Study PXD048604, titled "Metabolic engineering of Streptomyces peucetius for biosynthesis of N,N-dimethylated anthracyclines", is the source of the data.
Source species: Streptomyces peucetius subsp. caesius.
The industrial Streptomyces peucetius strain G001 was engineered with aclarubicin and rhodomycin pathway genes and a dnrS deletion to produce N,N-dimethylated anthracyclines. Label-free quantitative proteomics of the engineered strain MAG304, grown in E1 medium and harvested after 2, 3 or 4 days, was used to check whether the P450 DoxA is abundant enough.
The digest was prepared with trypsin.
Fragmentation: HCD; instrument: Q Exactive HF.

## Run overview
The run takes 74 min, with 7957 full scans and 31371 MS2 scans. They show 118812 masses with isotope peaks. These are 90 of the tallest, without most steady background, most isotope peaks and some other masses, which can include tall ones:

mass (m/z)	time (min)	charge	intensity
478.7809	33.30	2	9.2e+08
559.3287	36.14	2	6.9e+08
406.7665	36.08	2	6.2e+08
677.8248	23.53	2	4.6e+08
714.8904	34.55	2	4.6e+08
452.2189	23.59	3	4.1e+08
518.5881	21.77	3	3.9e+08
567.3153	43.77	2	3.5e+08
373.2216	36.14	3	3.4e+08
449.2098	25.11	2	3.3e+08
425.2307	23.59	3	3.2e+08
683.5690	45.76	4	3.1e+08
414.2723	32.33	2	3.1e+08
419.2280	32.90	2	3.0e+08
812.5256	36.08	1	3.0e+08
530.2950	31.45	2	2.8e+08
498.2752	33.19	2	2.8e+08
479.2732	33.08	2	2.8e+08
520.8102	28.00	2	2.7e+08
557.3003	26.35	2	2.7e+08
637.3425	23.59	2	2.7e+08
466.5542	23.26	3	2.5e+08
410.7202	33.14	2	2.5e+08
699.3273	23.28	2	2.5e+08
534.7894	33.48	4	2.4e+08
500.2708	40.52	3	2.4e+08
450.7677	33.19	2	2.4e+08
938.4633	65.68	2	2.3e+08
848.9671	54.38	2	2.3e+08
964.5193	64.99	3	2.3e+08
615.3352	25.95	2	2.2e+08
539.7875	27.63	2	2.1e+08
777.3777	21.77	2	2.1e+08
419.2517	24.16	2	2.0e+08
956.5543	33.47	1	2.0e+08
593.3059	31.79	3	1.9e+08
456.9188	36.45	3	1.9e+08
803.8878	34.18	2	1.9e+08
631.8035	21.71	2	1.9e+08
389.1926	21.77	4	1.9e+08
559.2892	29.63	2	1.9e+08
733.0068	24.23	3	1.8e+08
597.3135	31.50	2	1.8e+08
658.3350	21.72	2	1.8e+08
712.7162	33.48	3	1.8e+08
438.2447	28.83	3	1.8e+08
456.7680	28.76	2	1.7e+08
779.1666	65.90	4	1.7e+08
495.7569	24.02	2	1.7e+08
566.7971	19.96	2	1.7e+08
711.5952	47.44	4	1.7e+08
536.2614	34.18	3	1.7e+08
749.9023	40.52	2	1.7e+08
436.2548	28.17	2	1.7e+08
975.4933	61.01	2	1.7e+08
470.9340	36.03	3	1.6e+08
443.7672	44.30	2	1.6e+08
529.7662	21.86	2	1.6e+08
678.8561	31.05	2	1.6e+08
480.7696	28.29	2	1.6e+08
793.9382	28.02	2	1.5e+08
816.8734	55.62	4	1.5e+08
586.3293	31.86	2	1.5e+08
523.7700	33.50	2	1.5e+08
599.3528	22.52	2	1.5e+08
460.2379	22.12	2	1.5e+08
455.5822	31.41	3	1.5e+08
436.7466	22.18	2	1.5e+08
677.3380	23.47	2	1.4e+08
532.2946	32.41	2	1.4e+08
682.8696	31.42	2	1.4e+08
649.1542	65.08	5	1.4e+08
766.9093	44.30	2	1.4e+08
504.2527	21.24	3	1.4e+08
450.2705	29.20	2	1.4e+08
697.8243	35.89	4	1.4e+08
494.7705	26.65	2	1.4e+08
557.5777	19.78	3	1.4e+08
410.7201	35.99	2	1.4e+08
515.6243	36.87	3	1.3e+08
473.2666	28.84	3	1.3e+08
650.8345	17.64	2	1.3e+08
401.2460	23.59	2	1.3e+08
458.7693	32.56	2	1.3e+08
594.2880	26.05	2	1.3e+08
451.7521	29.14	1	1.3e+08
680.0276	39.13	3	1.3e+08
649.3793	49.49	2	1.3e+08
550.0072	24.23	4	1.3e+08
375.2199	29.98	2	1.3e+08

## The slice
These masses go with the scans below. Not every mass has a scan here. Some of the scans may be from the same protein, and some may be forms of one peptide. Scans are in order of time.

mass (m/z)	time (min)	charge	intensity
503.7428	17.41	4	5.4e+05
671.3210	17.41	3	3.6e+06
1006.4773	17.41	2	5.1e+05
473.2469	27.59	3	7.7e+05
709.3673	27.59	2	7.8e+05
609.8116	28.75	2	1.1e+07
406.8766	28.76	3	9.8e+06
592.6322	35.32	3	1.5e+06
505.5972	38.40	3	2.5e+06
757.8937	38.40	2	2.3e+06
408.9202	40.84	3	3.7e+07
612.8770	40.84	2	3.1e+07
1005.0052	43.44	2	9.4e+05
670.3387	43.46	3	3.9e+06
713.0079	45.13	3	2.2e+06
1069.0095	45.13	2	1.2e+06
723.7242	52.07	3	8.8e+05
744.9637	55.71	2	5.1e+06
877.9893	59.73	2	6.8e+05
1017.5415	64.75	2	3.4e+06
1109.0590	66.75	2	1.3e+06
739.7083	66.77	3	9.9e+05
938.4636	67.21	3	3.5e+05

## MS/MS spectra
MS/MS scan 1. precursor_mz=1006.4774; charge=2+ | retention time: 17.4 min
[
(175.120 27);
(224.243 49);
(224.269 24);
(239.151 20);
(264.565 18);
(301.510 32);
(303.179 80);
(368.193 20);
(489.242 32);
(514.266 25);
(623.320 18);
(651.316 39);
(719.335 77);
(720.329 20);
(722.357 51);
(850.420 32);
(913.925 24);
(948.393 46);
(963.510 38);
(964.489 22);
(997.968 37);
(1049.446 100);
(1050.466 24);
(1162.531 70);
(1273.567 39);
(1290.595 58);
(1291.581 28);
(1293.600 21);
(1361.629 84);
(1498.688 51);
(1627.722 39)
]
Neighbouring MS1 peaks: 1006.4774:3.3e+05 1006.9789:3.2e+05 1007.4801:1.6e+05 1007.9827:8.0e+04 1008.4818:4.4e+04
Suggested sequence: GKAQEHAQLTGGDTEGEQR, 99%
Annotation:
[
(175.120 27) [y1];
(224.243 49) [unknown];
(224.269 24) [unknown];
(239.151 20) [b3-18];
(264.565 18) [unknown];
(301.510 32) [unknown];
(303.179 80) [y2];
(368.193 20) [b4-17];
(489.242 32) [y4];
(514.266 25) [b5];
(623.320 18) [unknown];
(651.316 39) [b6];
(719.335 77) [y6];
(720.329 20) [unknown];
(722.357 51) [b7];
(850.420 32) [b8];
(913.925 24) [y17^2];
(948.393 46) [y9];
(963.510 38) [b9];
(964.489 22) [unknown];
(997.968 37) [precursor-17^2];
(1049.446 100) [y10];
(1050.466 24) [unknown];
(1162.531 70) [y11];
(1273.567 39) [y12-17];
(1290.595 58) [y12];
(1291.581 28) [unknown];
(1293.600 21) [b13];
(1361.629 84) [y13];
(1498.688 51) [y14];
(1627.722 39) [y15]
]

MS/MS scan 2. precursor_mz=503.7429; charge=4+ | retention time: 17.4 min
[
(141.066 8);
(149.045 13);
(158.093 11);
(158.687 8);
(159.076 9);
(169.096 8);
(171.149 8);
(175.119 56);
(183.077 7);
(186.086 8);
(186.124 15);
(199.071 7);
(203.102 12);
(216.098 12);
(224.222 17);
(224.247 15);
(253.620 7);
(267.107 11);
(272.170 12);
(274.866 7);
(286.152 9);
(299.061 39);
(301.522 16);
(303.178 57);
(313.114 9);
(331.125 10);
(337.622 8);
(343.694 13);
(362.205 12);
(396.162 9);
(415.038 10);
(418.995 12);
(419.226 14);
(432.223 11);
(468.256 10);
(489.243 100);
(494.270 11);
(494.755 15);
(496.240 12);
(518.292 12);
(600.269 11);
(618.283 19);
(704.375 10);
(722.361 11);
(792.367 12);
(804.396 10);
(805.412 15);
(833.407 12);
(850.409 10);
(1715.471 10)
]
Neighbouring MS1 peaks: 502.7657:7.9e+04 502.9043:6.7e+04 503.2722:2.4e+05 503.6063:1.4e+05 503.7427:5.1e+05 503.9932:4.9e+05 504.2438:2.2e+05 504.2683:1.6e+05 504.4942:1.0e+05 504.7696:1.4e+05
The same neutral mass as scan 1, in a different charge state and at about the same time. The peaks in common include scan 1's b7, b8, y1, y2 and y4.
Suggested sequence: GKAQEHAQLTGGDTEGEQR, 90%
Annotation:
[
(141.066 8) [internal-TG-18];
(149.045 13) [unknown];
(158.093 11) [y1-17];
(158.687 8) [unknown];
(159.076 9) [internal-TG];
(169.096 8) [b2-17];
(171.149 8) [unknown];
(175.119 56) [y1];
(183.077 7) [unknown];
(186.086 8) [unknown];
(186.124 15) [b2];
(199.071 7) [unknown];
(203.102 12) [unknown];
(216.098 12) [internal-TGG];
(224.222 17) [unknown];
(224.247 15) [unknown];
(253.620 7) [unknown];
(267.107 11) [internal-EH];
(272.170 12) [unknown];
(274.866 7) [unknown];
(286.152 9) [y2-17];
(299.061 39) [unknown];
(301.522 16) [unknown];
(303.178 57) [y2];
(313.114 9) [unknown];
(331.125 10) [internal-TGGD];
(337.622 8) [unknown];
(343.694 13) [unknown];
(362.205 12) [unknown];
(396.162 9) [unknown];
(415.038 10) [unknown];
(418.995 12) [unknown];
(419.226 14) [unknown];
(432.223 11) [y3];
(468.256 10) [unknown];
(489.243 100) [y4];
(494.270 11) [unknown];
(494.755 15) [unknown];
(496.240 12) [unknown];
(518.292 12) [unknown];
(600.269 11) [y5-18];
(618.283 19) [y5];
(704.375 10) [unknown];
(722.361 11) [b7];
(792.367 12) [unknown];
(804.396 10) [unknown];
(805.412 15) [unknown];
(833.407 12) [unknown];
(850.409 10) [b8];
(1715.471 10) [unknown]
]

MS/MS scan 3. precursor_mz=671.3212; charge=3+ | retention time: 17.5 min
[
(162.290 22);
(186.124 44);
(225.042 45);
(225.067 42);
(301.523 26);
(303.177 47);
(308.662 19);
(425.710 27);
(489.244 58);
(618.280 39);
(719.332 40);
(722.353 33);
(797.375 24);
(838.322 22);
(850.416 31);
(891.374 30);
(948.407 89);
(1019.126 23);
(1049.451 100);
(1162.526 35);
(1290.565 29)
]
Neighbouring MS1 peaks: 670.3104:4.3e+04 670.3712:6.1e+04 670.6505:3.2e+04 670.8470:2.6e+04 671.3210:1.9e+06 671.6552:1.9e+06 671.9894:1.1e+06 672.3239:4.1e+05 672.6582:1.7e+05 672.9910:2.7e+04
The same neutral mass as scan 2, at another charge and at about the same time. The peaks in common include that scan's b2, b7, b8, y2, y4 and y5.
Suggested sequence: GKAQEHAQLTGGDTEGEQR, 99%
Annotation:
[
(162.290 22) [unknown];
(186.124 44) [b2];
(225.042 45) [unknown];
(225.067 42) [unknown];
(301.523 26) [unknown];
(303.177 47) [y2];
(308.662 19) [unknown];
(425.710 27) [b8^2];
(489.244 58) [y4];
(618.280 39) [y5];
(719.332 40) [y6];
(722.353 33) [b7];
(797.375 24) [unknown];
(838.322 22) [unknown];
(850.416 31) [b8];
(891.374 30) [y8];
(948.407 89) [y9];
(1019.126 23) [unknown];
(1049.451 100) [y10];
(1162.526 35) [y11];
(1290.565 29) [unknown]
]

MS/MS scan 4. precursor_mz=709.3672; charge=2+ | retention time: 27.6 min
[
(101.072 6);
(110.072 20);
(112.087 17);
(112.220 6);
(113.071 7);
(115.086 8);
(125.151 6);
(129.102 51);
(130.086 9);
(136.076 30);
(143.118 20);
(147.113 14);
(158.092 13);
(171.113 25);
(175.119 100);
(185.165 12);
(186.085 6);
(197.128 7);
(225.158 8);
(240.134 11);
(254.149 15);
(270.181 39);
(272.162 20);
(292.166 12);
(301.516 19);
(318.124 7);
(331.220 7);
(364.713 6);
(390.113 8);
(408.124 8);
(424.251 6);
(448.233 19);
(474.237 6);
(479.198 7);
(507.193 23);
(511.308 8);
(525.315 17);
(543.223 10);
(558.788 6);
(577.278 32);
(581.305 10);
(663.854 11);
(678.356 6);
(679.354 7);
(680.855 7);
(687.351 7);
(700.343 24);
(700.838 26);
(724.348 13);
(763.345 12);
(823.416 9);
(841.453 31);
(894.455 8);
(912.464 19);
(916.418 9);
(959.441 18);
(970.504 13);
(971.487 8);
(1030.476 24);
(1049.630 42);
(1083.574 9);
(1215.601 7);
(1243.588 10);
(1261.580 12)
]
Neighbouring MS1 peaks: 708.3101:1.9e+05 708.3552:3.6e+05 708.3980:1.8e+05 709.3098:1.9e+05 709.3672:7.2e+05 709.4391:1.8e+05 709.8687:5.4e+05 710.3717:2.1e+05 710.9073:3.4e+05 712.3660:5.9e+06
Suggested sequence: LGTVAGRADELC[+57.0215]R, 99%
Protein: Insulinase family protein (OGH68_27895, A0ABY6ID21)
Annotation:
[
(101.072 6) [unknown];
(110.072 20) [unknown];
(112.087 17) [Imm-R-17];
(112.220 6) [unknown];
(113.071 7) [unknown];
(115.086 8) [unknown];
(125.151 6) [unknown];
(129.102 51) [unknown];
(130.086 9) [unknown];
(136.076 30) [unknown];
(143.118 20) [a2];
(147.113 14) [unknown];
(158.092 13) [y1-17];
(171.113 25) [b2];
(175.119 100) [y1];
(185.165 12) [unknown];
(186.085 6) [unknown];
(197.128 7) [unknown];
(225.158 8) [unknown];
(240.134 11) [unknown];
(254.149 15) [b3-18];
(270.181 39) [unknown];
(272.162 20) [b3];
(292.166 12) [unknown];
(301.516 19) [unknown];
(318.124 7) [y2-17];
(331.220 7) [unknown];
(364.713 6) [unknown];
(390.113 8) [unknown];
(408.124 8) [unknown];
(424.251 6) [b5-18];
(448.233 19) [y3];
(474.237 6) [unknown];
(479.198 7) [unknown];
(507.193 23) [unknown];
(511.308 8) [unknown];
(525.315 17) [unknown];
(543.223 10) [unknown];
(558.788 6) [unknown];
(577.278 32) [y4];
(581.305 10) [unknown];
(663.854 11) [unknown];
(678.356 6) [unknown];
(679.354 7) [unknown];
(680.855 7) [unknown];
(687.351 7) [unknown];
(700.343 24) [unknown];
(700.838 26) [precursor-17^2];
(724.348 13) [unknown];
(763.345 12) [y6];
(823.416 9) [unknown];
(841.453 31) [b9];
(894.455 8) [unknown];
(912.464 19) [unknown];
(916.418 9) [unknown];
(959.441 18) [y8-17];
(970.504 13) [b10];
(971.487 8) [unknown];
(1030.476 24) [y9-17];
(1049.630 42) [unknown];
(1083.574 9) [b11];
(1215.601 7) [unknown];
(1243.588 10) [b12];
(1261.580 12) [unknown]
]

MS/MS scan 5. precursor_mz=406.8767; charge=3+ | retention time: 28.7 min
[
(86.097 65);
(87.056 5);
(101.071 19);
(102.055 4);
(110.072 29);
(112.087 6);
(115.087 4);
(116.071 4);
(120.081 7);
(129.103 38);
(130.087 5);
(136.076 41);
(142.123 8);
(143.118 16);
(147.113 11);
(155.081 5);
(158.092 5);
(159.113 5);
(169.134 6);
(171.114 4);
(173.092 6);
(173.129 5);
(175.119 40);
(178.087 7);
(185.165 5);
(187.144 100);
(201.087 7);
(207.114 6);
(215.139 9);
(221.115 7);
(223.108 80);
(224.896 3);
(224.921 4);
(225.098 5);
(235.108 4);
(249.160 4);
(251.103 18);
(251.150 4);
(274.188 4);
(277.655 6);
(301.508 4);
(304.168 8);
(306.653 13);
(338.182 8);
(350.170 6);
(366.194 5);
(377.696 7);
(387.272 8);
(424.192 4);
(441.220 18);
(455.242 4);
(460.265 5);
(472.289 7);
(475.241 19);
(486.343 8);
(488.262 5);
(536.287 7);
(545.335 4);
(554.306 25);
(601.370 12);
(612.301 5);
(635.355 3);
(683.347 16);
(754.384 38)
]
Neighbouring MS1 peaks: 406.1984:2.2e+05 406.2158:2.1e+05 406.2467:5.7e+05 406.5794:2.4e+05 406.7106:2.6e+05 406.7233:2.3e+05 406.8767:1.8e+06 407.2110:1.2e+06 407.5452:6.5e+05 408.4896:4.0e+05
Suggested sequence: TLSYAELHER, 99%
Annotation:
[
(86.097 65) [Imm-L/I];
(87.056 5) [unknown];
(101.071 19) [unknown];
(102.055 4) [Imm-E];
(110.072 29) [Imm-H];
(112.087 6) [Imm-R-17];
(115.087 4) [unknown];
(116.071 4) [unknown];
(120.081 7) [unknown];
(129.103 38) [unknown];
(130.087 5) [unknown];
(136.076 41) [Imm-Y];
(142.123 8) [unknown];
(143.118 16) [unknown];
(147.113 11) [unknown];
(155.081 5) [unknown];
(158.092 5) [y1-17];
(159.113 5) [unknown];
(169.134 6) [unknown];
(171.114 4) [unknown];
(173.092 6) [internal-AE-28];
(173.129 5) [unknown];
(175.119 40) [y1];
(178.087 7) [unknown];
(185.165 5) [unknown];
(187.144 100) [a2];
(201.087 7) [internal-AE];
(207.114 6) [internal-YA-28];
(215.139 9) [b2];
(221.115 7) [y3^2];
(223.108 80) [internal-SY-28];
(224.896 3) [unknown];
(224.921 4) [unknown];
(225.098 5) [unknown];
(235.108 4) [internal-YA];
(249.160 4) [unknown];
(251.103 18) [internal-SY];
(251.150 4) [internal-LH];
(274.188 4) [unknown];
(277.655 6) [y4^2];
(301.508 4) [unknown];
(304.168 8) [unknown];
(306.653 13) [unknown];
(338.182 8) [unknown];
(350.170 6) [unknown];
(366.194 5) [unknown];
(377.696 7) [y6^2];
(387.272 8) [unknown];
(424.192 4) [y3-17];
(441.220 18) [y3];
(455.242 4) [unknown];
(460.265 5) [unknown];
(472.289 7) [unknown];
(475.241 19) [unknown];
(486.343 8) [unknown];
(488.262 5) [unknown];
(536.287 7) [unknown];
(545.335 4) [unknown];
(554.306 25) [y4];
(601.370 12) [unknown];
(612.301 5) [unknown];
(635.355 3) [unknown];
(683.347 16) [y5];
(754.384 38) [y6]
]
Another precursor seems to contribute: RFPSKDVLVR, charge 3, m/z 406.24; its peaks: y2 274.188 | y3 387.272 | y4 486.343 | b4 488.262 | y5 601.370

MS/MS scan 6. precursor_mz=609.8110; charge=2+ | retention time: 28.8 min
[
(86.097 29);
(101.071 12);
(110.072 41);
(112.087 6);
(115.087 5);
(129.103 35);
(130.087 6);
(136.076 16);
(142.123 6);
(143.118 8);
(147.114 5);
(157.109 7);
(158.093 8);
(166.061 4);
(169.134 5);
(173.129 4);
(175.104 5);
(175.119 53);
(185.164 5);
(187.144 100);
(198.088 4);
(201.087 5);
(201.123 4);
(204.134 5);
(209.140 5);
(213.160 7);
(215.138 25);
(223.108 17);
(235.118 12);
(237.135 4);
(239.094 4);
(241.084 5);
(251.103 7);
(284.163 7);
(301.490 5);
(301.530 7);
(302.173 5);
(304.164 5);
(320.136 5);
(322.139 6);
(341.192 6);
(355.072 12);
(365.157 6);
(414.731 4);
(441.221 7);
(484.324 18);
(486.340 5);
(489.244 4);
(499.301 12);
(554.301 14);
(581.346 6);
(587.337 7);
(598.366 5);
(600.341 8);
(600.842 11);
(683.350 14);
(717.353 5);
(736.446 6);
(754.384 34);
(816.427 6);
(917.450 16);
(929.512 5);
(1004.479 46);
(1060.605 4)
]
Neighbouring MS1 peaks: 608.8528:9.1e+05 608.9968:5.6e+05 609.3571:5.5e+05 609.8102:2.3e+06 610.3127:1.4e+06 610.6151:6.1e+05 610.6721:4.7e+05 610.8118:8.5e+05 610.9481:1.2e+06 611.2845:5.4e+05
Same neutral mass as scan 5, in a different charge state and at about the same time. Recurring here: that scan's b2, y1, y3, y4, y5 and y6.
Suggested sequence: TLSYAELHER, 99%
Annotation:
[
(86.097 29) [Imm-L/I];
(101.071 12) [unknown];
(110.072 41) [Imm-H];
(112.087 6) [Imm-R-17];
(115.087 5) [unknown];
(129.103 35) [unknown];
(130.087 6) [unknown];
(136.076 16) [Imm-Y];
(142.123 6) [unknown];
(143.118 8) [unknown];
(147.114 5) [unknown];
(157.109 7) [y1-18];
(158.093 8) [y1-17];
(166.061 4) [unknown];
(169.134 5) [unknown];
(173.129 4) [internal-LS-28];
(175.104 5) [unknown];
(175.119 53) [y1];
(185.164 5) [unknown];
(187.144 100) [a2];
(198.088 4) [unknown];
(201.087 5) [internal-AE];
(201.123 4) [internal-LS];
(204.134 5) [unknown];
(209.140 5) [unknown];
(213.160 7) [unknown];
(215.138 25) [b2];
(223.108 17) [internal-SY-28];
(235.118 12) [unknown];
(237.135 4) [unknown];
(239.094 4) [unknown];
(241.084 5) [unknown];
(251.103 7) [internal-SY];
(284.163 7) [b3-18];
(301.490 5) [unknown];
(301.530 7) [unknown];
(302.173 5) [b3];
(304.164 5) [y2];
(320.136 5) [unknown];
(322.139 6) [internal-SYA];
(341.192 6) [unknown];
(355.072 12) [unknown];
(365.157 6) [unknown];
(414.731 4) [unknown];
(441.221 7) [y3];
(484.324 18) [unknown];
(486.340 5) [unknown];
(489.244 4) [unknown];
(499.301 12) [unknown];
(554.301 14) [y4];
(581.346 6) [unknown];
(587.337 7) [unknown];
(598.366 5) [unknown];
(600.341 8) [unknown];
(600.842 11) [unknown];
(683.350 14) [y5];
(717.353 5) [unknown];
(736.446 6) [unknown];
(754.384 34) [y6];
(816.427 6) [unknown];
(917.450 16) [y7];
(929.512 5) [unknown];
(1004.479 46) [y8];
(1060.605 4) [unknown]
]

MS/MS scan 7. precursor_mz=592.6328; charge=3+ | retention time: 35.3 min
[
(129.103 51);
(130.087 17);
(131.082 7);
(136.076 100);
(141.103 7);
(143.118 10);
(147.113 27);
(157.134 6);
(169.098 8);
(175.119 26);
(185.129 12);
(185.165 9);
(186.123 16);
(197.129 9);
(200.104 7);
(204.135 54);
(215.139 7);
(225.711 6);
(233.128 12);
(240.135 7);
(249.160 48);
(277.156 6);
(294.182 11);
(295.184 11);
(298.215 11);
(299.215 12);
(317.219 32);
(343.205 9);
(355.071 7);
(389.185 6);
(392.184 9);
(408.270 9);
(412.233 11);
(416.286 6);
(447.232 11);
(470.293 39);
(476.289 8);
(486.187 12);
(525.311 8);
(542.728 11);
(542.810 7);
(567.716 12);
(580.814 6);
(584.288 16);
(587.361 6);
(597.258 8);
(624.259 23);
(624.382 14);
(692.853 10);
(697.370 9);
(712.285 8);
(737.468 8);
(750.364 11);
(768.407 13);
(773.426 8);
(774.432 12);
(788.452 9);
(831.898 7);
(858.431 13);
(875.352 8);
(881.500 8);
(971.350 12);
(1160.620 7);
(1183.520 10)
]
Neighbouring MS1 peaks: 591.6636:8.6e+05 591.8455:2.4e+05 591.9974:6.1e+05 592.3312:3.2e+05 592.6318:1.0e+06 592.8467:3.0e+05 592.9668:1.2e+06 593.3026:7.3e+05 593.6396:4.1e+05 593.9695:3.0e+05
Suggested sequence: LYDMGHRN[+0.9840]GSDIVIGK, 95%
Annotation:
[
(129.103 51) [y1-18];
(130.087 17) [y1-17];
(131.082 7) [unknown];
(136.076 100) [Imm-Y];
(141.103 7) [unknown];
(143.118 10) [unknown];
(147.113 27) [y1];
(157.134 6) [unknown];
(169.098 8) [unknown];
(175.119 26) [unknown];
(185.129 12) [unknown];
(185.165 9) [unknown];
(186.123 16) [y2-18];
(197.129 9) [unknown];
(200.104 7) [unknown];
(204.135 54) [y2];
(215.139 7) [unknown];
(225.711 6) [unknown];
(233.128 12) [unknown];
(240.135 7) [unknown];
(249.160 48) [a2];
(277.156 6) [b2];
(294.182 11) [unknown];
(295.184 11) [unknown];
(298.215 11) [unknown];
(299.215 12) [unknown];
(317.219 32) [y3];
(343.205 9) [unknown];
(355.071 7) [unknown];
(389.185 6) [unknown];
(392.184 9) [b3];
(408.270 9) [unknown];
(412.233 11) [unknown];
(416.286 6) [y4];
(447.232 11) [unknown];
(470.293 39) [unknown];
(476.289 8) [unknown];
(486.187 12) [unknown];
(525.311 8) [unknown];
(542.728 11) [unknown];
(542.810 7) [unknown];
(567.716 12) [unknown];
(580.814 6) [unknown];
(584.288 16) [unknown];
(587.361 6) [unknown];
(597.258 8) [unknown];
(624.259 23) [b11^2];
(624.382 14) [unknown];
(692.853 10) [y13^2];
(697.370 9) [unknown];
(712.285 8) [unknown];
(737.468 8) [unknown];
(750.364 11) [y14^2];
(768.407 13) [unknown];
(773.426 8) [unknown];
(774.432 12) [unknown];
(788.452 9) [y8];
(831.898 7) [y15^2];
(858.431 13) [unknown];
(875.352 8) [unknown];
(881.500 8) [unknown];
(971.350 12) [unknown];
(1160.620 7) [unknown];
(1183.520 10) [unknown]
]

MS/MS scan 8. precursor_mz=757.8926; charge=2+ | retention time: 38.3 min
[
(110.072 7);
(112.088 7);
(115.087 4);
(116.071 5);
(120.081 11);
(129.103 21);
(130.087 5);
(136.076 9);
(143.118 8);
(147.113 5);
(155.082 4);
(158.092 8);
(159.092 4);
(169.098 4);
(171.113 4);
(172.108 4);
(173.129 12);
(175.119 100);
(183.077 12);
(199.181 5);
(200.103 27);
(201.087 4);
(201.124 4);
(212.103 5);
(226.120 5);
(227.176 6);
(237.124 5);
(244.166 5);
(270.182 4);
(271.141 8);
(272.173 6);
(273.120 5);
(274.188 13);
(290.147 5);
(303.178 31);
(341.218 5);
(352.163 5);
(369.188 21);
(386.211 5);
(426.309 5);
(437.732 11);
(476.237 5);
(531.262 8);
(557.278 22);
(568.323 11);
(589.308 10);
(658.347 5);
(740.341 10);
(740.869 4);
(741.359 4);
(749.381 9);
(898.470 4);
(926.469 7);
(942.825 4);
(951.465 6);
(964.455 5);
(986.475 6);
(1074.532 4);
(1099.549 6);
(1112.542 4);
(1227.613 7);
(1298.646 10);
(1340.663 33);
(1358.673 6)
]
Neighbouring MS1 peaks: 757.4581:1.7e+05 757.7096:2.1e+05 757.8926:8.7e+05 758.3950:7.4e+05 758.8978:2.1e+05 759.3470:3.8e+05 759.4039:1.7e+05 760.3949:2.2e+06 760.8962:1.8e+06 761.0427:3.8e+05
Suggested sequence: AQAQLEREWLDR, 99%
Protein: Insulinase family protein (OGH68_27895, A0ABY6ID21)
Annotation:
[
(110.072 7) [unknown];
(112.088 7) [Imm-R-17];
(115.087 4) [unknown];
(116.071 5) [unknown];
(120.081 11) [unknown];
(129.103 21) [unknown];
(130.087 5) [unknown];
(136.076 9) [unknown];
(143.118 8) [unknown];
(147.113 5) [unknown];
(155.082 4) [unknown];
(158.092 8) [y1-17];
(159.092 4) [Imm-W];
(169.098 4) [unknown];
(171.113 4) [unknown];
(172.108 4) [a2];
(173.129 12) [unknown];
(175.119 100) [y1];
(183.077 12) [b2-17];
(199.181 5) [unknown];
(200.103 27) [b2];
(201.087 4) [unknown];
(201.124 4) [unknown];
(212.103 5) [unknown];
(226.120 5) [unknown];
(227.176 6) [unknown];
(237.124 5) [unknown];
(244.166 5) [unknown];
(270.182 4) [unknown];
(271.141 8) [b3];
(272.173 6) [unknown];
(273.120 5) [y2-17];
(274.188 13) [unknown];
(290.147 5) [y2];
(303.178 31) [unknown];
(341.218 5) [unknown];
(352.163 5) [unknown];
(369.188 21) [unknown];
(386.211 5) [unknown];
(426.309 5) [unknown];
(437.732 11) [y6^2];
(476.237 5) [unknown];
(531.262 8) [unknown];
(557.278 22) [unknown];
(568.323 11) [unknown];
(589.308 10) [y4];
(658.347 5) [y10^2];
(740.341 10) [unknown];
(740.869 4) [unknown];
(741.359 4) [unknown];
(749.381 9) [precursor-17^2];
(898.470 4) [unknown];
(926.469 7) [b8];
(942.825 4) [unknown];
(951.465 6) [unknown];
(964.455 5) [unknown];
(986.475 6) [y7-17];
(1074.532 4) [unknown];
(1099.549 6) [y8-17];
(1112.542 4) [b9];
(1227.613 7) [y9-17];
(1298.646 10) [y10-17];
(1340.663 33) [b11];
(1358.673 6) [unknown]
]

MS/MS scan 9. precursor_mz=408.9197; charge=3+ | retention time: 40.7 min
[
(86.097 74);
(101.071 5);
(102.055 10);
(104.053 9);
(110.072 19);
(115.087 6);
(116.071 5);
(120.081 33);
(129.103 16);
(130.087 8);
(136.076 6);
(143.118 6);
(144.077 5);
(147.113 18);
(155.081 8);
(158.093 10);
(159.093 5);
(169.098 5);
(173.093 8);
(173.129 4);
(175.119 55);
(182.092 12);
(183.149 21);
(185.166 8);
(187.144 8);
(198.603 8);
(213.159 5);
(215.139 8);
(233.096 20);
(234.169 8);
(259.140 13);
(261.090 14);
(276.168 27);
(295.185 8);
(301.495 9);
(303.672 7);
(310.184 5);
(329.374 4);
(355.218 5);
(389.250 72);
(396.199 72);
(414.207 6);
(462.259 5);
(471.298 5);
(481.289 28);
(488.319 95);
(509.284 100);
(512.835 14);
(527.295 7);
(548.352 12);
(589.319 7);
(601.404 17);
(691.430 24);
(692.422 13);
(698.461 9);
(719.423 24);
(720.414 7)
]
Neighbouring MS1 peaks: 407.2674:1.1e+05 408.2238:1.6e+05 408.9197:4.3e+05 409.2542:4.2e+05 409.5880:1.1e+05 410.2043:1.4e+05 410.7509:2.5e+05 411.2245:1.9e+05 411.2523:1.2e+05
Suggested sequence: EAGRLPIVLTR, 99%
Annotation:
[
(86.097 74) [Imm-L/I];
(101.071 5) [unknown];
(102.055 10) [a1];
(104.053 9) [unknown];
(110.072 19) [unknown];
(115.087 6) [unknown];
(116.071 5) [unknown];
(120.081 33) [unknown];
(129.103 16) [unknown];
(130.087 8) [unknown];
(136.076 6) [unknown];
(143.118 6) [unknown];
(144.077 5) [unknown];
(147.113 18) [unknown];
(155.081 8) [unknown];
(158.093 10) [y1-17];
(159.093 5) [unknown];
(169.098 5) [unknown];
(173.093 8) [a2];
(173.129 4) [unknown];
(175.119 55) [y1];
(182.092 12) [unknown];
(183.149 21) [unknown];
(185.166 8) [internal-IV-28];
(187.144 8) [internal-LT-28];
(198.603 8) [b4-18^2];
(213.159 5) [internal-IV];
(215.139 8) [internal-LT];
(233.096 20) [unknown];
(234.169 8) [unknown];
(259.140 13) [y2-17];
(261.090 14) [unknown];
(276.168 27) [y2];
(295.185 8) [unknown];
(301.495 9) [unknown];
(303.672 7) [b6-18^2];
(310.184 5) [unknown];
(329.374 4) [unknown];
(355.218 5) [unknown];
(389.250 72) [y3];
(396.199 72) [b4-18];
(414.207 6) [b4];
(462.259 5) [unknown];
(471.298 5) [y4-17];
(481.289 28) [unknown];
(488.319 95) [y4];
(509.284 100) [b5-18];
(512.835 14) [y9^2];
(527.295 7) [b5];
(548.352 12) [y10^2];
(589.319 7) [unknown];
(601.404 17) [y5];
(691.430 24) [unknown];
(692.422 13) [unknown];
(698.461 9) [y6];
(719.423 24) [b7-18];
(720.414 7) [unknown]
]

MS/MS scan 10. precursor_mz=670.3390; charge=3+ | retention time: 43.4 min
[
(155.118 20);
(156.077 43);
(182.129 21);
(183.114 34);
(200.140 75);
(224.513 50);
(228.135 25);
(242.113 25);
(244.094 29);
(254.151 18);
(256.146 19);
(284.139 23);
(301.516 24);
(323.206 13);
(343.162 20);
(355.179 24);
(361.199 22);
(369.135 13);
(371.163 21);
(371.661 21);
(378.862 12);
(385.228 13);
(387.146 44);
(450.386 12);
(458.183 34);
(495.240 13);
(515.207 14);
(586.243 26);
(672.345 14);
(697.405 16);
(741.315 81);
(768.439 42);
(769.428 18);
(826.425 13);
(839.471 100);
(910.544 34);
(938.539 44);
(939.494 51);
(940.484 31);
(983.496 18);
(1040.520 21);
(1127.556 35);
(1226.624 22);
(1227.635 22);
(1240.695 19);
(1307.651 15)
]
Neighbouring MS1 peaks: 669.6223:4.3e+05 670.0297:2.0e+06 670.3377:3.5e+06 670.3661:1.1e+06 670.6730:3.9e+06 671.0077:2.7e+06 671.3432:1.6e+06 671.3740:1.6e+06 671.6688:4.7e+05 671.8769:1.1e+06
Suggested sequence: LLRDQAAAVTASAPWAC[+57.0215]AH, 90%
Annotation:
[
(155.118 20) [unknown];
(156.077 43) [y1];
(182.129 21) [unknown];
(183.114 34) [unknown];
(200.140 75) [unknown];
(224.513 50) [unknown];
(228.135 25) [unknown];
(242.113 25) [unknown];
(244.094 29) [unknown];
(254.151 18) [unknown];
(256.146 19) [unknown];
(284.139 23) [unknown];
(301.516 24) [unknown];
(323.206 13) [unknown];
(343.162 20) [unknown];
(355.179 24) [internal-APW];
(361.199 22) [unknown];
(369.135 13) [y3-18];
(371.163 21) [y6^2];
(371.661 21) [unknown];
(378.862 12) [unknown];
(385.228 13) [unknown];
(387.146 44) [y3];
(450.386 12) [unknown];
(458.183 34) [y4];
(495.240 13) [unknown];
(515.207 14) [internal-PWAC[+57.0215]];
(586.243 26) [internal-PWAC[+57.0215]A];
(672.345 14) [unknown];
(697.405 16) [b6];
(741.315 81) [y6];
(768.439 42) [b7];
(769.428 18) [unknown];
(826.425 13) [unknown];
(839.471 100) [b8];
(910.544 34) [a9];
(938.539 44) [b9];
(939.494 51) [unknown];
(940.484 31) [unknown];
(983.496 18) [unknown];
(1040.520 21) [unknown];
(1127.556 35) [unknown];
(1226.624 22) [unknown];
(1227.635 22) [unknown];
(1240.695 19) [unknown];
(1307.651 15) [unknown]
]

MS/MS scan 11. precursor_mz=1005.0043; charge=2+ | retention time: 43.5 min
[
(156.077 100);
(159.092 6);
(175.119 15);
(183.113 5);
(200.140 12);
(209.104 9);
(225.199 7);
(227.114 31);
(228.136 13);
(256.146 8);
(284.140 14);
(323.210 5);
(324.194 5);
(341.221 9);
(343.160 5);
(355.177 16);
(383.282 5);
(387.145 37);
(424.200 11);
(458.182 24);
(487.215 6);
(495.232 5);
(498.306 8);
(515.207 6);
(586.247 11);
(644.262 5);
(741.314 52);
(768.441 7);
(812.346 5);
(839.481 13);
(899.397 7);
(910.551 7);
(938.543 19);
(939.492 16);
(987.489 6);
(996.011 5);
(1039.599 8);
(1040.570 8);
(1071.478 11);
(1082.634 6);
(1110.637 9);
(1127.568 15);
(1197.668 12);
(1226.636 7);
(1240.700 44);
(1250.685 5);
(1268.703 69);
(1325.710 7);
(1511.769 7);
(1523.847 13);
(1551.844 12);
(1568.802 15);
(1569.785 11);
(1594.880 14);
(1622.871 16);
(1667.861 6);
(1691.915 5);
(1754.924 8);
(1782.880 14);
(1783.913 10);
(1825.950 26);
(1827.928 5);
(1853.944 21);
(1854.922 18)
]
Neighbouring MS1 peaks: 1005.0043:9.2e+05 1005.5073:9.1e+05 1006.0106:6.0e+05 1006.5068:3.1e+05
Same neutral mass as scan 10, at another charge and at about the same time. Shared peaks include that scan's b7, b8, b9, y1, y3, y4 and y6.
Suggested sequence: LLRDQAAAVTASAPWAC[+57.0215]AH, 99%
Annotation:
[
(156.077 100) [y1];
(159.092 6) [Imm-W];
(175.119 15) [unknown];
(183.113 5) [unknown];
(200.140 12) [unknown];
(209.104 9) [y2-18];
(225.199 7) [unknown];
(227.114 31) [y2];
(228.136 13) [unknown];
(256.146 8) [internal-PW-28];
(284.140 14) [internal-PW];
(323.210 5) [unknown];
(324.194 5) [unknown];
(341.221 9) [unknown];
(343.160 5) [unknown];
(355.177 16) [internal-APW];
(383.282 5) [b3];
(387.145 37) [y3];
(424.200 11) [unknown];
(458.182 24) [y4];
(487.215 6) [unknown];
(495.232 5) [unknown];
(498.306 8) [b4];
(515.207 6) [internal-PWAC[+57.0215]];
(586.247 11) [internal-PWAC[+57.0215]A];
(644.262 5) [y5];
(741.314 52) [y6];
(768.441 7) [b7];
(812.346 5) [y7];
(839.481 13) [b8];
(899.397 7) [y8];
(910.551 7) [a9];
(938.543 19) [b9];
(939.492 16) [unknown];
(987.489 6) [unknown];
(996.011 5) [precursor-18^2];
(1039.599 8) [b10];
(1040.570 8) [unknown];
(1071.478 11) [y10];
(1082.634 6) [a11];
(1110.637 9) [b11];
(1127.568 15) [unknown];
(1197.668 12) [b12];
(1226.636 7) [unknown];
(1240.700 44) [a13];
(1250.685 5) [b13-18];
(1268.703 69) [b13];
(1325.710 7) [unknown];
(1511.769 7) [unknown];
(1523.847 13) [a15];
(1551.844 12) [b15];
(1568.802 15) [unknown];
(1569.785 11) [unknown];
(1594.880 14) [a16];
(1622.871 16) [b16];
(1667.861 6) [unknown];
(1691.915 5) [unknown];
(1754.924 8) [unknown];
(1782.880 14) [b17];
(1783.913 10) [unknown];
(1825.950 26) [a18];
(1827.928 5) [unknown];
(1853.944 21) [b18];
(1854.922 18) [unknown]
]
Another precursor seems to contribute: QVIVGGEVVSTPHLSQAMR, charge 2, m/z 1004.54; its peaks: y1 175.119 | b2 228.136 | b3 341.221 | y8 939.492 | y10 1127.568 | y11 1226.636 | y12 1325.710 | y14 1511.769 | y15 1568.802 | y16 1667.861

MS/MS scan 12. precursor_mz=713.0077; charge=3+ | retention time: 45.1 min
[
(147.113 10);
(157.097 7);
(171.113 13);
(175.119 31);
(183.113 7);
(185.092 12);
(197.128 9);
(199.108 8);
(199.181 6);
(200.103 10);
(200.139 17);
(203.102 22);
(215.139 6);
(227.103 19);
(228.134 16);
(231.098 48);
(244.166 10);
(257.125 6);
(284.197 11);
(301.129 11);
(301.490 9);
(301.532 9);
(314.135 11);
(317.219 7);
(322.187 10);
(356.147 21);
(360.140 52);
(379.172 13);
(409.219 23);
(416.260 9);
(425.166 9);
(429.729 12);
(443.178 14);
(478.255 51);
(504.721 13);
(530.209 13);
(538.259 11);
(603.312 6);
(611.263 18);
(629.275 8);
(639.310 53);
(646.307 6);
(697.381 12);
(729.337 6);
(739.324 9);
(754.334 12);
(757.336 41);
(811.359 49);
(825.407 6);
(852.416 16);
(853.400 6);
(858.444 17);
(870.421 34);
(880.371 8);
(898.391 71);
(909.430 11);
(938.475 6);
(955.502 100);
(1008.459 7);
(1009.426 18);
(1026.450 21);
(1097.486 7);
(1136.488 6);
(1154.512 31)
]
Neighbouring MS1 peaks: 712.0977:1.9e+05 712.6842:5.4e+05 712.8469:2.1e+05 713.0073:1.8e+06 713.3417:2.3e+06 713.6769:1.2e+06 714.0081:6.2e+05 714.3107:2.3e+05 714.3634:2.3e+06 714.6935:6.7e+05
Suggested sequence: SPEESVQLLGAQSGDTESFR, 99%
Annotation:
[
(147.113 10) [unknown];
(157.097 7) [a2];
(171.113 13) [internal-LG];
(175.119 31) [y1];
(183.113 7) [unknown];
(185.092 12) [b2];
(197.128 9) [unknown];
(199.108 8) [internal-PE-28];
(199.181 6) [unknown];
(200.103 10) [internal-AQ];
(200.139 17) [internal-VQ-28];
(203.102 22) [internal-TE-28];
(215.139 6) [unknown];
(227.103 19) [internal-PE];
(228.134 16) [internal-VQ];
(231.098 48) [internal-TE];
(244.166 10) [unknown];
(257.125 6) [internal-GAQ];
(284.197 11) [internal-LLG];
(301.129 11) [unknown];
(301.490 9) [unknown];
(301.532 9) [unknown];
(314.135 11) [b3];
(317.219 7) [unknown];
(322.187 10) [y2];
(356.147 21) [internal-PEE];
(360.140 52) [unknown];
(379.172 13) [unknown];
(409.219 23) [y3];
(416.260 9) [unknown];
(425.166 9) [b4-18];
(429.729 12) [unknown];
(443.178 14) [b4];
(478.255 51) [unknown];
(504.721 13) [y9-18^2];
(530.209 13) [b5];
(538.259 11) [y4];
(603.312 6) [unknown];
(611.263 18) [b6-18];
(629.275 8) [b6];
(639.310 53) [y5];
(646.307 6) [unknown];
(697.381 12) [unknown];
(729.337 6) [a7];
(739.324 9) [b7-18];
(754.334 12) [y6];
(757.336 41) [b7];
(811.359 49) [y7];
(825.407 6) [unknown];
(852.416 16) [b8-18];
(853.400 6) [b8-17];
(858.444 17) [unknown];
(870.421 34) [b8];
(880.371 8) [unknown];
(898.391 71) [y8];
(909.430 11) [unknown];
(938.475 6) [unknown];
(955.502 100) [unknown];
(1008.459 7) [unknown];
(1009.426 18) [y9-17];
(1026.450 21) [y9];
(1097.486 7) [y10];
(1136.488 6) [y11-18];
(1154.512 31) [y11]
]

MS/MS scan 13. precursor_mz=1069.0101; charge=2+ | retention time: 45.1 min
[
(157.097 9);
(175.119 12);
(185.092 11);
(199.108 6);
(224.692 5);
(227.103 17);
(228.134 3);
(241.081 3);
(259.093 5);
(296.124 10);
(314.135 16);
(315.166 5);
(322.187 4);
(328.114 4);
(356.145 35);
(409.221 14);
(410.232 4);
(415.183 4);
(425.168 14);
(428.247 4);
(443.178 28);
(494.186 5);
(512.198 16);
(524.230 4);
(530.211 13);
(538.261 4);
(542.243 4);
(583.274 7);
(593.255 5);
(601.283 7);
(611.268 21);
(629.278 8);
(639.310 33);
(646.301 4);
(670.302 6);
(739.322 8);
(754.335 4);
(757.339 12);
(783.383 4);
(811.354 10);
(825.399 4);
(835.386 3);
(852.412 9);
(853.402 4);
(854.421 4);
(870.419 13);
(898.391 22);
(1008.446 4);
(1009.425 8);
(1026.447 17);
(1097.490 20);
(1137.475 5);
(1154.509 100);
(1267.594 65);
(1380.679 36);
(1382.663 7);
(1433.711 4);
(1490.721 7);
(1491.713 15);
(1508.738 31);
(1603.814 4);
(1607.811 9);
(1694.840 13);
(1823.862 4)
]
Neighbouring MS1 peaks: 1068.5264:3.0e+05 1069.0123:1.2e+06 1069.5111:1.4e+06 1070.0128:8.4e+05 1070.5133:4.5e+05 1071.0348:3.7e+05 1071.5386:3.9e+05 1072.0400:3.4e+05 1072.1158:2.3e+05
Same neutral mass as scan 12, at another charge and at about the same time. Shared peaks include scan 12's y4, y5, y6, y7, y8, y9, y10 and y11.
Suggested sequence: SPEESVQLLGAQSGDTESFR, 99%
Annotation:
[
(157.097 9) [a2];
(175.119 12) [y1];
(185.092 11) [b2];
(199.108 6) [internal-PE-28];
(224.692 5) [unknown];
(227.103 17) [internal-PE];
(228.134 3) [internal-VQ];
(241.081 3) [internal-EE-18];
(259.093 5) [internal-EE];
(296.124 10) [b3-18];
(314.135 16) [b3];
(315.166 5) [internal-SVQ];
(322.187 4) [y2];
(328.114 4) [unknown];
(356.145 35) [internal-PEE];
(409.221 14) [y3];
(410.232 4) [unknown];
(415.183 4) [a4];
(425.168 14) [b4-18];
(428.247 4) [unknown];
(443.178 28) [b4];
(494.186 5) [unknown];
(512.198 16) [b5-18];
(524.230 4) [unknown];
(530.211 13) [b5];
(538.261 4) [y4];
(542.243 4) [internal-PEESV];
(583.274 7) [unknown];
(593.255 5) [unknown];
(601.283 7) [a6];
(611.268 21) [b6-18];
(629.278 8) [b6];
(639.310 33) [y5];
(646.301 4) [unknown];
(670.302 6) [internal-PEESVQ];
(739.322 8) [b7-18];
(754.335 4) [y6];
(757.339 12) [b7];
(783.383 4) [unknown];
(811.354 10) [y7];
(825.399 4) [unknown];
(835.386 3) [unknown];
(852.412 9) [b8-18];
(853.402 4) [b8-17];
(854.421 4) [unknown];
(870.419 13) [b8];
(898.391 22) [y8];
(1008.446 4) [y9-18];
(1009.425 8) [y9-17];
(1026.447 17) [y9];
(1097.490 20) [y10];
(1137.475 5) [y11-17];
(1154.509 100) [y11];
(1267.594 65) [y12];
(1380.679 36) [y13];
(1382.663 7) [unknown];
(1433.711 4) [unknown];
(1490.721 7) [y14-18];
(1491.713 15) [y14-17];
(1508.738 31) [y14];
(1603.814 4) [unknown];
(1607.811 9) [y15];
(1694.840 13) [y16];
(1823.862 4) [y17]
]

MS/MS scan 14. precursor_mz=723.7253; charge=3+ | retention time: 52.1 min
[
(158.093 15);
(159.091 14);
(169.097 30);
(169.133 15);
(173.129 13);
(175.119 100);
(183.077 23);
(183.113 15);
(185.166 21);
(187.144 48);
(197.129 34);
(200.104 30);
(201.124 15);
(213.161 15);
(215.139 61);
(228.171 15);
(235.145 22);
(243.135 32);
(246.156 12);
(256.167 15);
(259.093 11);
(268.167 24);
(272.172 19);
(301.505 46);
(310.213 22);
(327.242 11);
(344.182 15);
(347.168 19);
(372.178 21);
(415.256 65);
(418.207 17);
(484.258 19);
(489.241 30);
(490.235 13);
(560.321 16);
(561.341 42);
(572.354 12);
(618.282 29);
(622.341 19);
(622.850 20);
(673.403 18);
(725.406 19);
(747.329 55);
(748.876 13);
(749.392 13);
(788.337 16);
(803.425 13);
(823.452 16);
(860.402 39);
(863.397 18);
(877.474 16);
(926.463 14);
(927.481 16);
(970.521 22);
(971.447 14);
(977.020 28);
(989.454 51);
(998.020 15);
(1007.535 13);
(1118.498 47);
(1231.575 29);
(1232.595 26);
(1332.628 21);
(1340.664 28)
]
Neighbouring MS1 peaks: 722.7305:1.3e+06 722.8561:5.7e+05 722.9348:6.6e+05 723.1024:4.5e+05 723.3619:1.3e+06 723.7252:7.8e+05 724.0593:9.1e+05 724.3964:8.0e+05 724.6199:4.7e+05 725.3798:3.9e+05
Relative to scan 8, the neutral mass is about 654.38 Da heavier. Shared peaks include that scan's b2, b8, b11 and y1.
Suggested sequence: AQAQLEREWLDRLGTVAGR, 90%
Protein: Insulinase family protein (OGH68_27895, A0ABY6ID21)
Annotation:
[
(158.093 15) [y1-17];
(159.091 14) [Imm-W];
(169.097 30) [unknown];
(169.133 15) [unknown];
(173.129 13) [unknown];
(175.119 100) [y1];
(183.077 23) [b2-17];
(183.113 15) [unknown];
(185.166 21) [unknown];
(187.144 48) [unknown];
(197.129 34) [unknown];
(200.104 30) [b2];
(201.124 15) [unknown];
(213.161 15) [unknown];
(215.139 61) [unknown];
(228.171 15) [unknown];
(235.145 22) [unknown];
(243.135 32) [unknown];
(246.156 12) [unknown];
(256.167 15) [unknown];
(259.093 11) [unknown];
(268.167 24) [unknown];
(272.172 19) [unknown];
(301.505 46) [unknown];
(310.213 22) [unknown];
(327.242 11) [unknown];
(344.182 15) [unknown];
(347.168 19) [unknown];
(372.178 21) [unknown];
(415.256 65) [y8^2];
(418.207 17) [unknown];
(484.258 19) [unknown];
(489.241 30) [unknown];
(490.235 13) [unknown];
(560.321 16) [y6];
(561.341 42) [unknown];
(572.354 12) [unknown];
(618.282 29) [unknown];
(622.341 19) [y11^2];
(622.850 20) [unknown];
(673.403 18) [y7];
(725.406 19) [unknown];
(747.329 55) [unknown];
(748.876 13) [b12^2];
(749.392 13) [unknown];
(788.337 16) [unknown];
(803.425 13) [unknown];
(823.452 16) [unknown];
(860.402 39) [unknown];
(863.397 18) [unknown];
(877.474 16) [y15-17^2];
(926.463 14) [b8];
(927.481 16) [unknown];
(970.521 22) [unknown];
(971.447 14) [unknown];
(977.020 28) [y17-17^2];
(989.454 51) [unknown];
(998.020 15) [b18^2];
(1007.535 13) [unknown];
(1118.498 47) [unknown];
(1231.575 29) [unknown];
(1232.595 26) [unknown];
(1332.628 21) [unknown];
(1340.664 28) [b11]
]

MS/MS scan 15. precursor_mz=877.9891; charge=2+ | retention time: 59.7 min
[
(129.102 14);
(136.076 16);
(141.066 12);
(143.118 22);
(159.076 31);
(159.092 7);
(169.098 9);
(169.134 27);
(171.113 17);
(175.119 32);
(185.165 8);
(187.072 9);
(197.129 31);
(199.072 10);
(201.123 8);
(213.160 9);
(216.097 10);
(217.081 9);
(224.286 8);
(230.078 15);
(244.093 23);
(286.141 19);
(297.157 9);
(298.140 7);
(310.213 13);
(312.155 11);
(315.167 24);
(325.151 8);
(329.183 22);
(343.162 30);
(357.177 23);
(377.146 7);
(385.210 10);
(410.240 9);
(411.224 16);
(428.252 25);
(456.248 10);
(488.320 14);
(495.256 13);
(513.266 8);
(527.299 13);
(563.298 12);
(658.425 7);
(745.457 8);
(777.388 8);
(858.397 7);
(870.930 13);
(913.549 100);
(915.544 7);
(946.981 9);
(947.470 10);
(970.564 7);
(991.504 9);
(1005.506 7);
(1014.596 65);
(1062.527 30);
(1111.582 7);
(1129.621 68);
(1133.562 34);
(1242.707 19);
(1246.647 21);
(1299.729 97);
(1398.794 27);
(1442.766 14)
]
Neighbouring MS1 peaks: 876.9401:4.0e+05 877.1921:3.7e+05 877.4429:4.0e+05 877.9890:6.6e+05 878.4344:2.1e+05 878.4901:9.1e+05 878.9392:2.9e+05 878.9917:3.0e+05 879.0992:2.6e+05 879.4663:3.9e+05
Suggested sequence: no peptide assigned

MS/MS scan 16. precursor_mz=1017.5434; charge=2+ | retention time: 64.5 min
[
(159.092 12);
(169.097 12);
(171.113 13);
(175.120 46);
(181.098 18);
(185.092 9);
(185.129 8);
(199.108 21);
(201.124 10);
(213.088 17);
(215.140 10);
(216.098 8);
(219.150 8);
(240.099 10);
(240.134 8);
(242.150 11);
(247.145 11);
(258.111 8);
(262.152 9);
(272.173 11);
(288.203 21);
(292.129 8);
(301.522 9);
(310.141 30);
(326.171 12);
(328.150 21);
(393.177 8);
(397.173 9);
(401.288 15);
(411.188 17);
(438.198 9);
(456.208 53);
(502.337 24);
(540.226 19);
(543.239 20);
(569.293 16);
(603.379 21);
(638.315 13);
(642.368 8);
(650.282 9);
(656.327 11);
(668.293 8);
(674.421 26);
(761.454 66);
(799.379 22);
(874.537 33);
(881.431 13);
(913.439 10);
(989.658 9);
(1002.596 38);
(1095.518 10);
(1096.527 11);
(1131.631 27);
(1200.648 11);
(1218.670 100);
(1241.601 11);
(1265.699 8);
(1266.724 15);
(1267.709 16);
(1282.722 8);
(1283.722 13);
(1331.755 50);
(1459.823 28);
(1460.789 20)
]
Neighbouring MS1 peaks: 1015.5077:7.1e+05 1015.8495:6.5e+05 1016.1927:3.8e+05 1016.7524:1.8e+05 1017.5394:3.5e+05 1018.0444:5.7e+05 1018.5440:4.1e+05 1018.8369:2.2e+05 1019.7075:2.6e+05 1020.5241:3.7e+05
Suggested sequence: no peptide assigned

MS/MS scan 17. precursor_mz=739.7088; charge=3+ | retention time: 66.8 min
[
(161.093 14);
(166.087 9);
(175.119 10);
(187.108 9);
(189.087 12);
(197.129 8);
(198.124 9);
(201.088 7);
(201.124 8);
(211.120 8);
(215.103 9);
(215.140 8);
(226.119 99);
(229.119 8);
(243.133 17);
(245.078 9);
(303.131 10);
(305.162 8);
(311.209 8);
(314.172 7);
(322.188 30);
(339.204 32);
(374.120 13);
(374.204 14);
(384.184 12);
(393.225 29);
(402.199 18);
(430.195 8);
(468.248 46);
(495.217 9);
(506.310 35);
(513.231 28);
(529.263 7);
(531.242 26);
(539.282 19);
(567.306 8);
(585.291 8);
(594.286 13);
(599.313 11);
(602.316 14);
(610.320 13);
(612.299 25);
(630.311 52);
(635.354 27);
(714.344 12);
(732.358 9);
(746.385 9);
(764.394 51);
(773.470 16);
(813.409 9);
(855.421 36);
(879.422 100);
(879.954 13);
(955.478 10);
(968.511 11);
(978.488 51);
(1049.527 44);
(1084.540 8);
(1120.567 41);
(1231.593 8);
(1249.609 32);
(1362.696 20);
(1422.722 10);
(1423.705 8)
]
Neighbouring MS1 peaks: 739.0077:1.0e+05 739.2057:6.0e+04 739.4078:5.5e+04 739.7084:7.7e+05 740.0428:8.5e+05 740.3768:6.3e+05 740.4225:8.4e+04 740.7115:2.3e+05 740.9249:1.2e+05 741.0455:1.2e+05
Suggested sequence: TSGGVEVPQIEAAVDEELARF, 99%
Protein: Insulinase family protein (OGH68_27895, A0ABY6ID21)
Annotation:
[
(161.093 14) [a2];
(166.087 9) [y1];
(175.119 10) [unknown];
(187.108 9) [internal-VD-28];
(189.087 12) [b2];
(197.129 8) [internal-VP];
(198.124 9) [internal-PQ-28];
(201.088 7) [internal-EA];
(201.124 8) [internal-VE-28];
(211.120 8) [unknown];
(215.103 9) [internal-VD];
(215.140 8) [internal-IE-28];
(226.119 99) [internal-PQ];
(229.119 8) [internal-VE];
(243.133 17) [internal-IE];
(245.078 9) [internal-DE];
(303.131 10) [b4];
(305.162 8) [y2-17];
(311.209 8) [unknown];
(314.172 7) [internal-IEA];
(322.188 30) [y2];
(339.204 32) [internal-PQI];
(374.120 13) [internal-DEE];
(374.204 14) [a5];
(384.184 12) [b5-18];
(393.225 29) [y3];
(402.199 18) [b5];
(430.195 8) [unknown];
(468.248 46) [internal-PQIE];
(495.217 9) [unknown];
(506.310 35) [y4];
(513.231 28) [b6-18];
(529.263 7) [unknown];
(531.242 26) [b6];
(539.282 19) [internal-PQIEA];
(567.306 8) [unknown];
(585.291 8) [unknown];
(594.286 13) [unknown];
(599.313 11) [unknown];
(602.316 14) [a7];
(610.320 13) [internal-PQIEAA];
(612.299 25) [b7-18];
(630.311 52) [b7];
(635.354 27) [y5];
(714.344 12) [unknown];
(732.358 9) [unknown];
(746.385 9) [y6-18];
(764.394 51) [y6];
(773.470 16) [unknown];
(813.409 9) [unknown];
(855.421 36) [b9];
(879.422 100) [y7];
(879.954 13) [unknown];
(955.478 10) [unknown];
(968.511 11) [b10];
(978.488 51) [y8];
(1049.527 44) [y9];
(1084.540 8) [unknown];
(1120.567 41) [y10];
(1231.593 8) [y11-18];
(1249.609 32) [y11];
(1362.696 20) [y12];
(1422.722 10) [unknown];
(1423.705 8) [unknown]
]

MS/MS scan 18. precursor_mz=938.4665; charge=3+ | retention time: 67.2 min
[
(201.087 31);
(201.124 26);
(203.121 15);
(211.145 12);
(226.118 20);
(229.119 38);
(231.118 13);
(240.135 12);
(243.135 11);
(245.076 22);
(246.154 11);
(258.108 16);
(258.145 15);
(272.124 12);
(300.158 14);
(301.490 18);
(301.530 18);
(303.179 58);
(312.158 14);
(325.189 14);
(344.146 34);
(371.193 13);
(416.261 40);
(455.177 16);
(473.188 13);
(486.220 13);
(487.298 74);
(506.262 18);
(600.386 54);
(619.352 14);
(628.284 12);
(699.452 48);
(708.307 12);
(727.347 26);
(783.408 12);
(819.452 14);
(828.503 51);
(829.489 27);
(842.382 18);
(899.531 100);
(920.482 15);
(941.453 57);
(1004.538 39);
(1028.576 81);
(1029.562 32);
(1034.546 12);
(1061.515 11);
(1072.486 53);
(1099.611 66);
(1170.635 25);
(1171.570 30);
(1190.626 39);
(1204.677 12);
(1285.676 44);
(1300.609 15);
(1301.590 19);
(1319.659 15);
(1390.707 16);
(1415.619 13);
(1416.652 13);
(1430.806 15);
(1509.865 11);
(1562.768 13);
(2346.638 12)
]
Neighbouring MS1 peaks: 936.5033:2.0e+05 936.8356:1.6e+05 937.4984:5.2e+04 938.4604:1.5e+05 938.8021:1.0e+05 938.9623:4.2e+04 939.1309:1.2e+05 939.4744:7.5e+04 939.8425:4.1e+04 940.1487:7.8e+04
Suggested sequence: SQQFHVDVMVEDLDAAEAEVLALGAR, 99%
Annotation:
[
(201.087 31) [internal-AE];
(201.124 26) [internal-VE-28];
(203.121 15) [internal-VM-28];
(211.145 12) [unknown];
(226.118 20) [unknown];
(229.119 38) [internal-VE];
(231.118 13) [internal-VM];
(240.135 12) [unknown];
(243.135 11) [unknown];
(245.076 22) [internal-ED];
(246.154 11) [y2];
(258.108 16) [internal-DAA];
(258.145 15) [unknown];
(272.124 12) [internal-AAE];
(300.158 14) [internal-LDA];
(301.490 18) [unknown];
(301.530 18) [unknown];
(303.179 58) [y3];
(312.158 14) [unknown];
(325.189 14) [unknown];
(344.146 34) [internal-VED];
(371.193 13) [internal-LDAA];
(416.261 40) [y4];
(455.177 16) [unknown];
(473.188 13) [internal-EDLD];
(486.220 13) [unknown];
(487.298 74) [y5];
(506.262 18) [unknown];
(600.386 54) [y6];
(619.352 14) [unknown];
(628.284 12) [b5];
(699.452 48) [y7];
(708.307 12) [b12^2];
(727.347 26) [b6];
(783.408 12) [unknown];
(819.452 14) [unknown];
(828.503 51) [y8];
(829.489 27) [unknown];
(842.382 18) [b7];
(899.531 100) [y9];
(920.482 15) [unknown];
(941.453 57) [b8];
(1004.538 39) [unknown];
(1028.576 81) [y10];
(1029.562 32) [unknown];
(1034.546 12) [unknown];
(1061.515 11) [unknown];
(1072.486 53) [b9];
(1099.611 66) [y11];
(1170.635 25) [y12];
(1171.570 30) [b10];
(1190.626 39) [unknown];
(1204.677 12) [unknown];
(1285.676 44) [y13];
(1300.609 15) [b11];
(1301.590 19) [unknown];
(1319.659 15) [unknown];
(1390.707 16) [unknown];
(1415.619 13) [b12];
(1416.652 13) [unknown];
(1430.806 15) [unknown];
(1509.865 11) [unknown];
(1562.768 13) [unknown];
(2346.638 12) [unknown]
]

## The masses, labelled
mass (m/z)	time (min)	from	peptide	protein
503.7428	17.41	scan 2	GKAQEHAQLTGGDTEGEQR	-
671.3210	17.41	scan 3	GKAQEHAQLTGGDTEGEQR	-
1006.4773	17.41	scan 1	GKAQEHAQLTGGDTEGEQR	-
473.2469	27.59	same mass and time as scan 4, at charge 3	LGTVAGRADELC[+57.0215]R	Insulinase family protein (A0ABY6ID21)
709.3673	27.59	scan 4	LGTVAGRADELC[+57.0215]R	Insulinase family protein (A0ABY6ID21)
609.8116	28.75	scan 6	TLSYAELHER	-
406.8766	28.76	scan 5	TLSYAELHER	-
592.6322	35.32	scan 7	LYDMGHRN[+0.9840]GSDIVIGK	-
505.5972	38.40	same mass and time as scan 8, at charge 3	AQAQLEREWLDR	Insulinase family protein (A0ABY6ID21)
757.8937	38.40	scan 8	AQAQLEREWLDR	Insulinase family protein (A0ABY6ID21)
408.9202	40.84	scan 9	EAGRLPIVLTR	-
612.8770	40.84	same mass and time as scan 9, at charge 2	EAGRLPIVLTR	-
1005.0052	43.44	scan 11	LLRDQAAAVTASAPWAC[+57.0215]AH	-
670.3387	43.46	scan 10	LLRDQAAAVTASAPWAC[+57.0215]AH	-
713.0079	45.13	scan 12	SPEESVQLLGAQSGDTESFR	-
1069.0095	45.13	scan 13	SPEESVQLLGAQSGDTESFR	-
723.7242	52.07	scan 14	AQAQLEREWLDRLGTVAGR	Insulinase family protein (A0ABY6ID21)
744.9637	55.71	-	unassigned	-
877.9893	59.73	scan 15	unassigned	-
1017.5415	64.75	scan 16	unassigned	-
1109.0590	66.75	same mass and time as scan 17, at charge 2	TSGGVEVPQIEAAVDEELARF	Insulinase family protein (A0ABY6ID21)
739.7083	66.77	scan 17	TSGGVEVPQIEAAVDEELARF	Insulinase family protein (A0ABY6ID21)
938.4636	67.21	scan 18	SQQFHVDVMVEDLDAAEAEVLALGAR	-

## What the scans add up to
- Scans 4, 8, 14 and 17: 4 peptides of Insulinase family protein (OGH68_27895, A0ABY6ID21). These scans cover residues 327-347 and 360-384 of its 449 residues.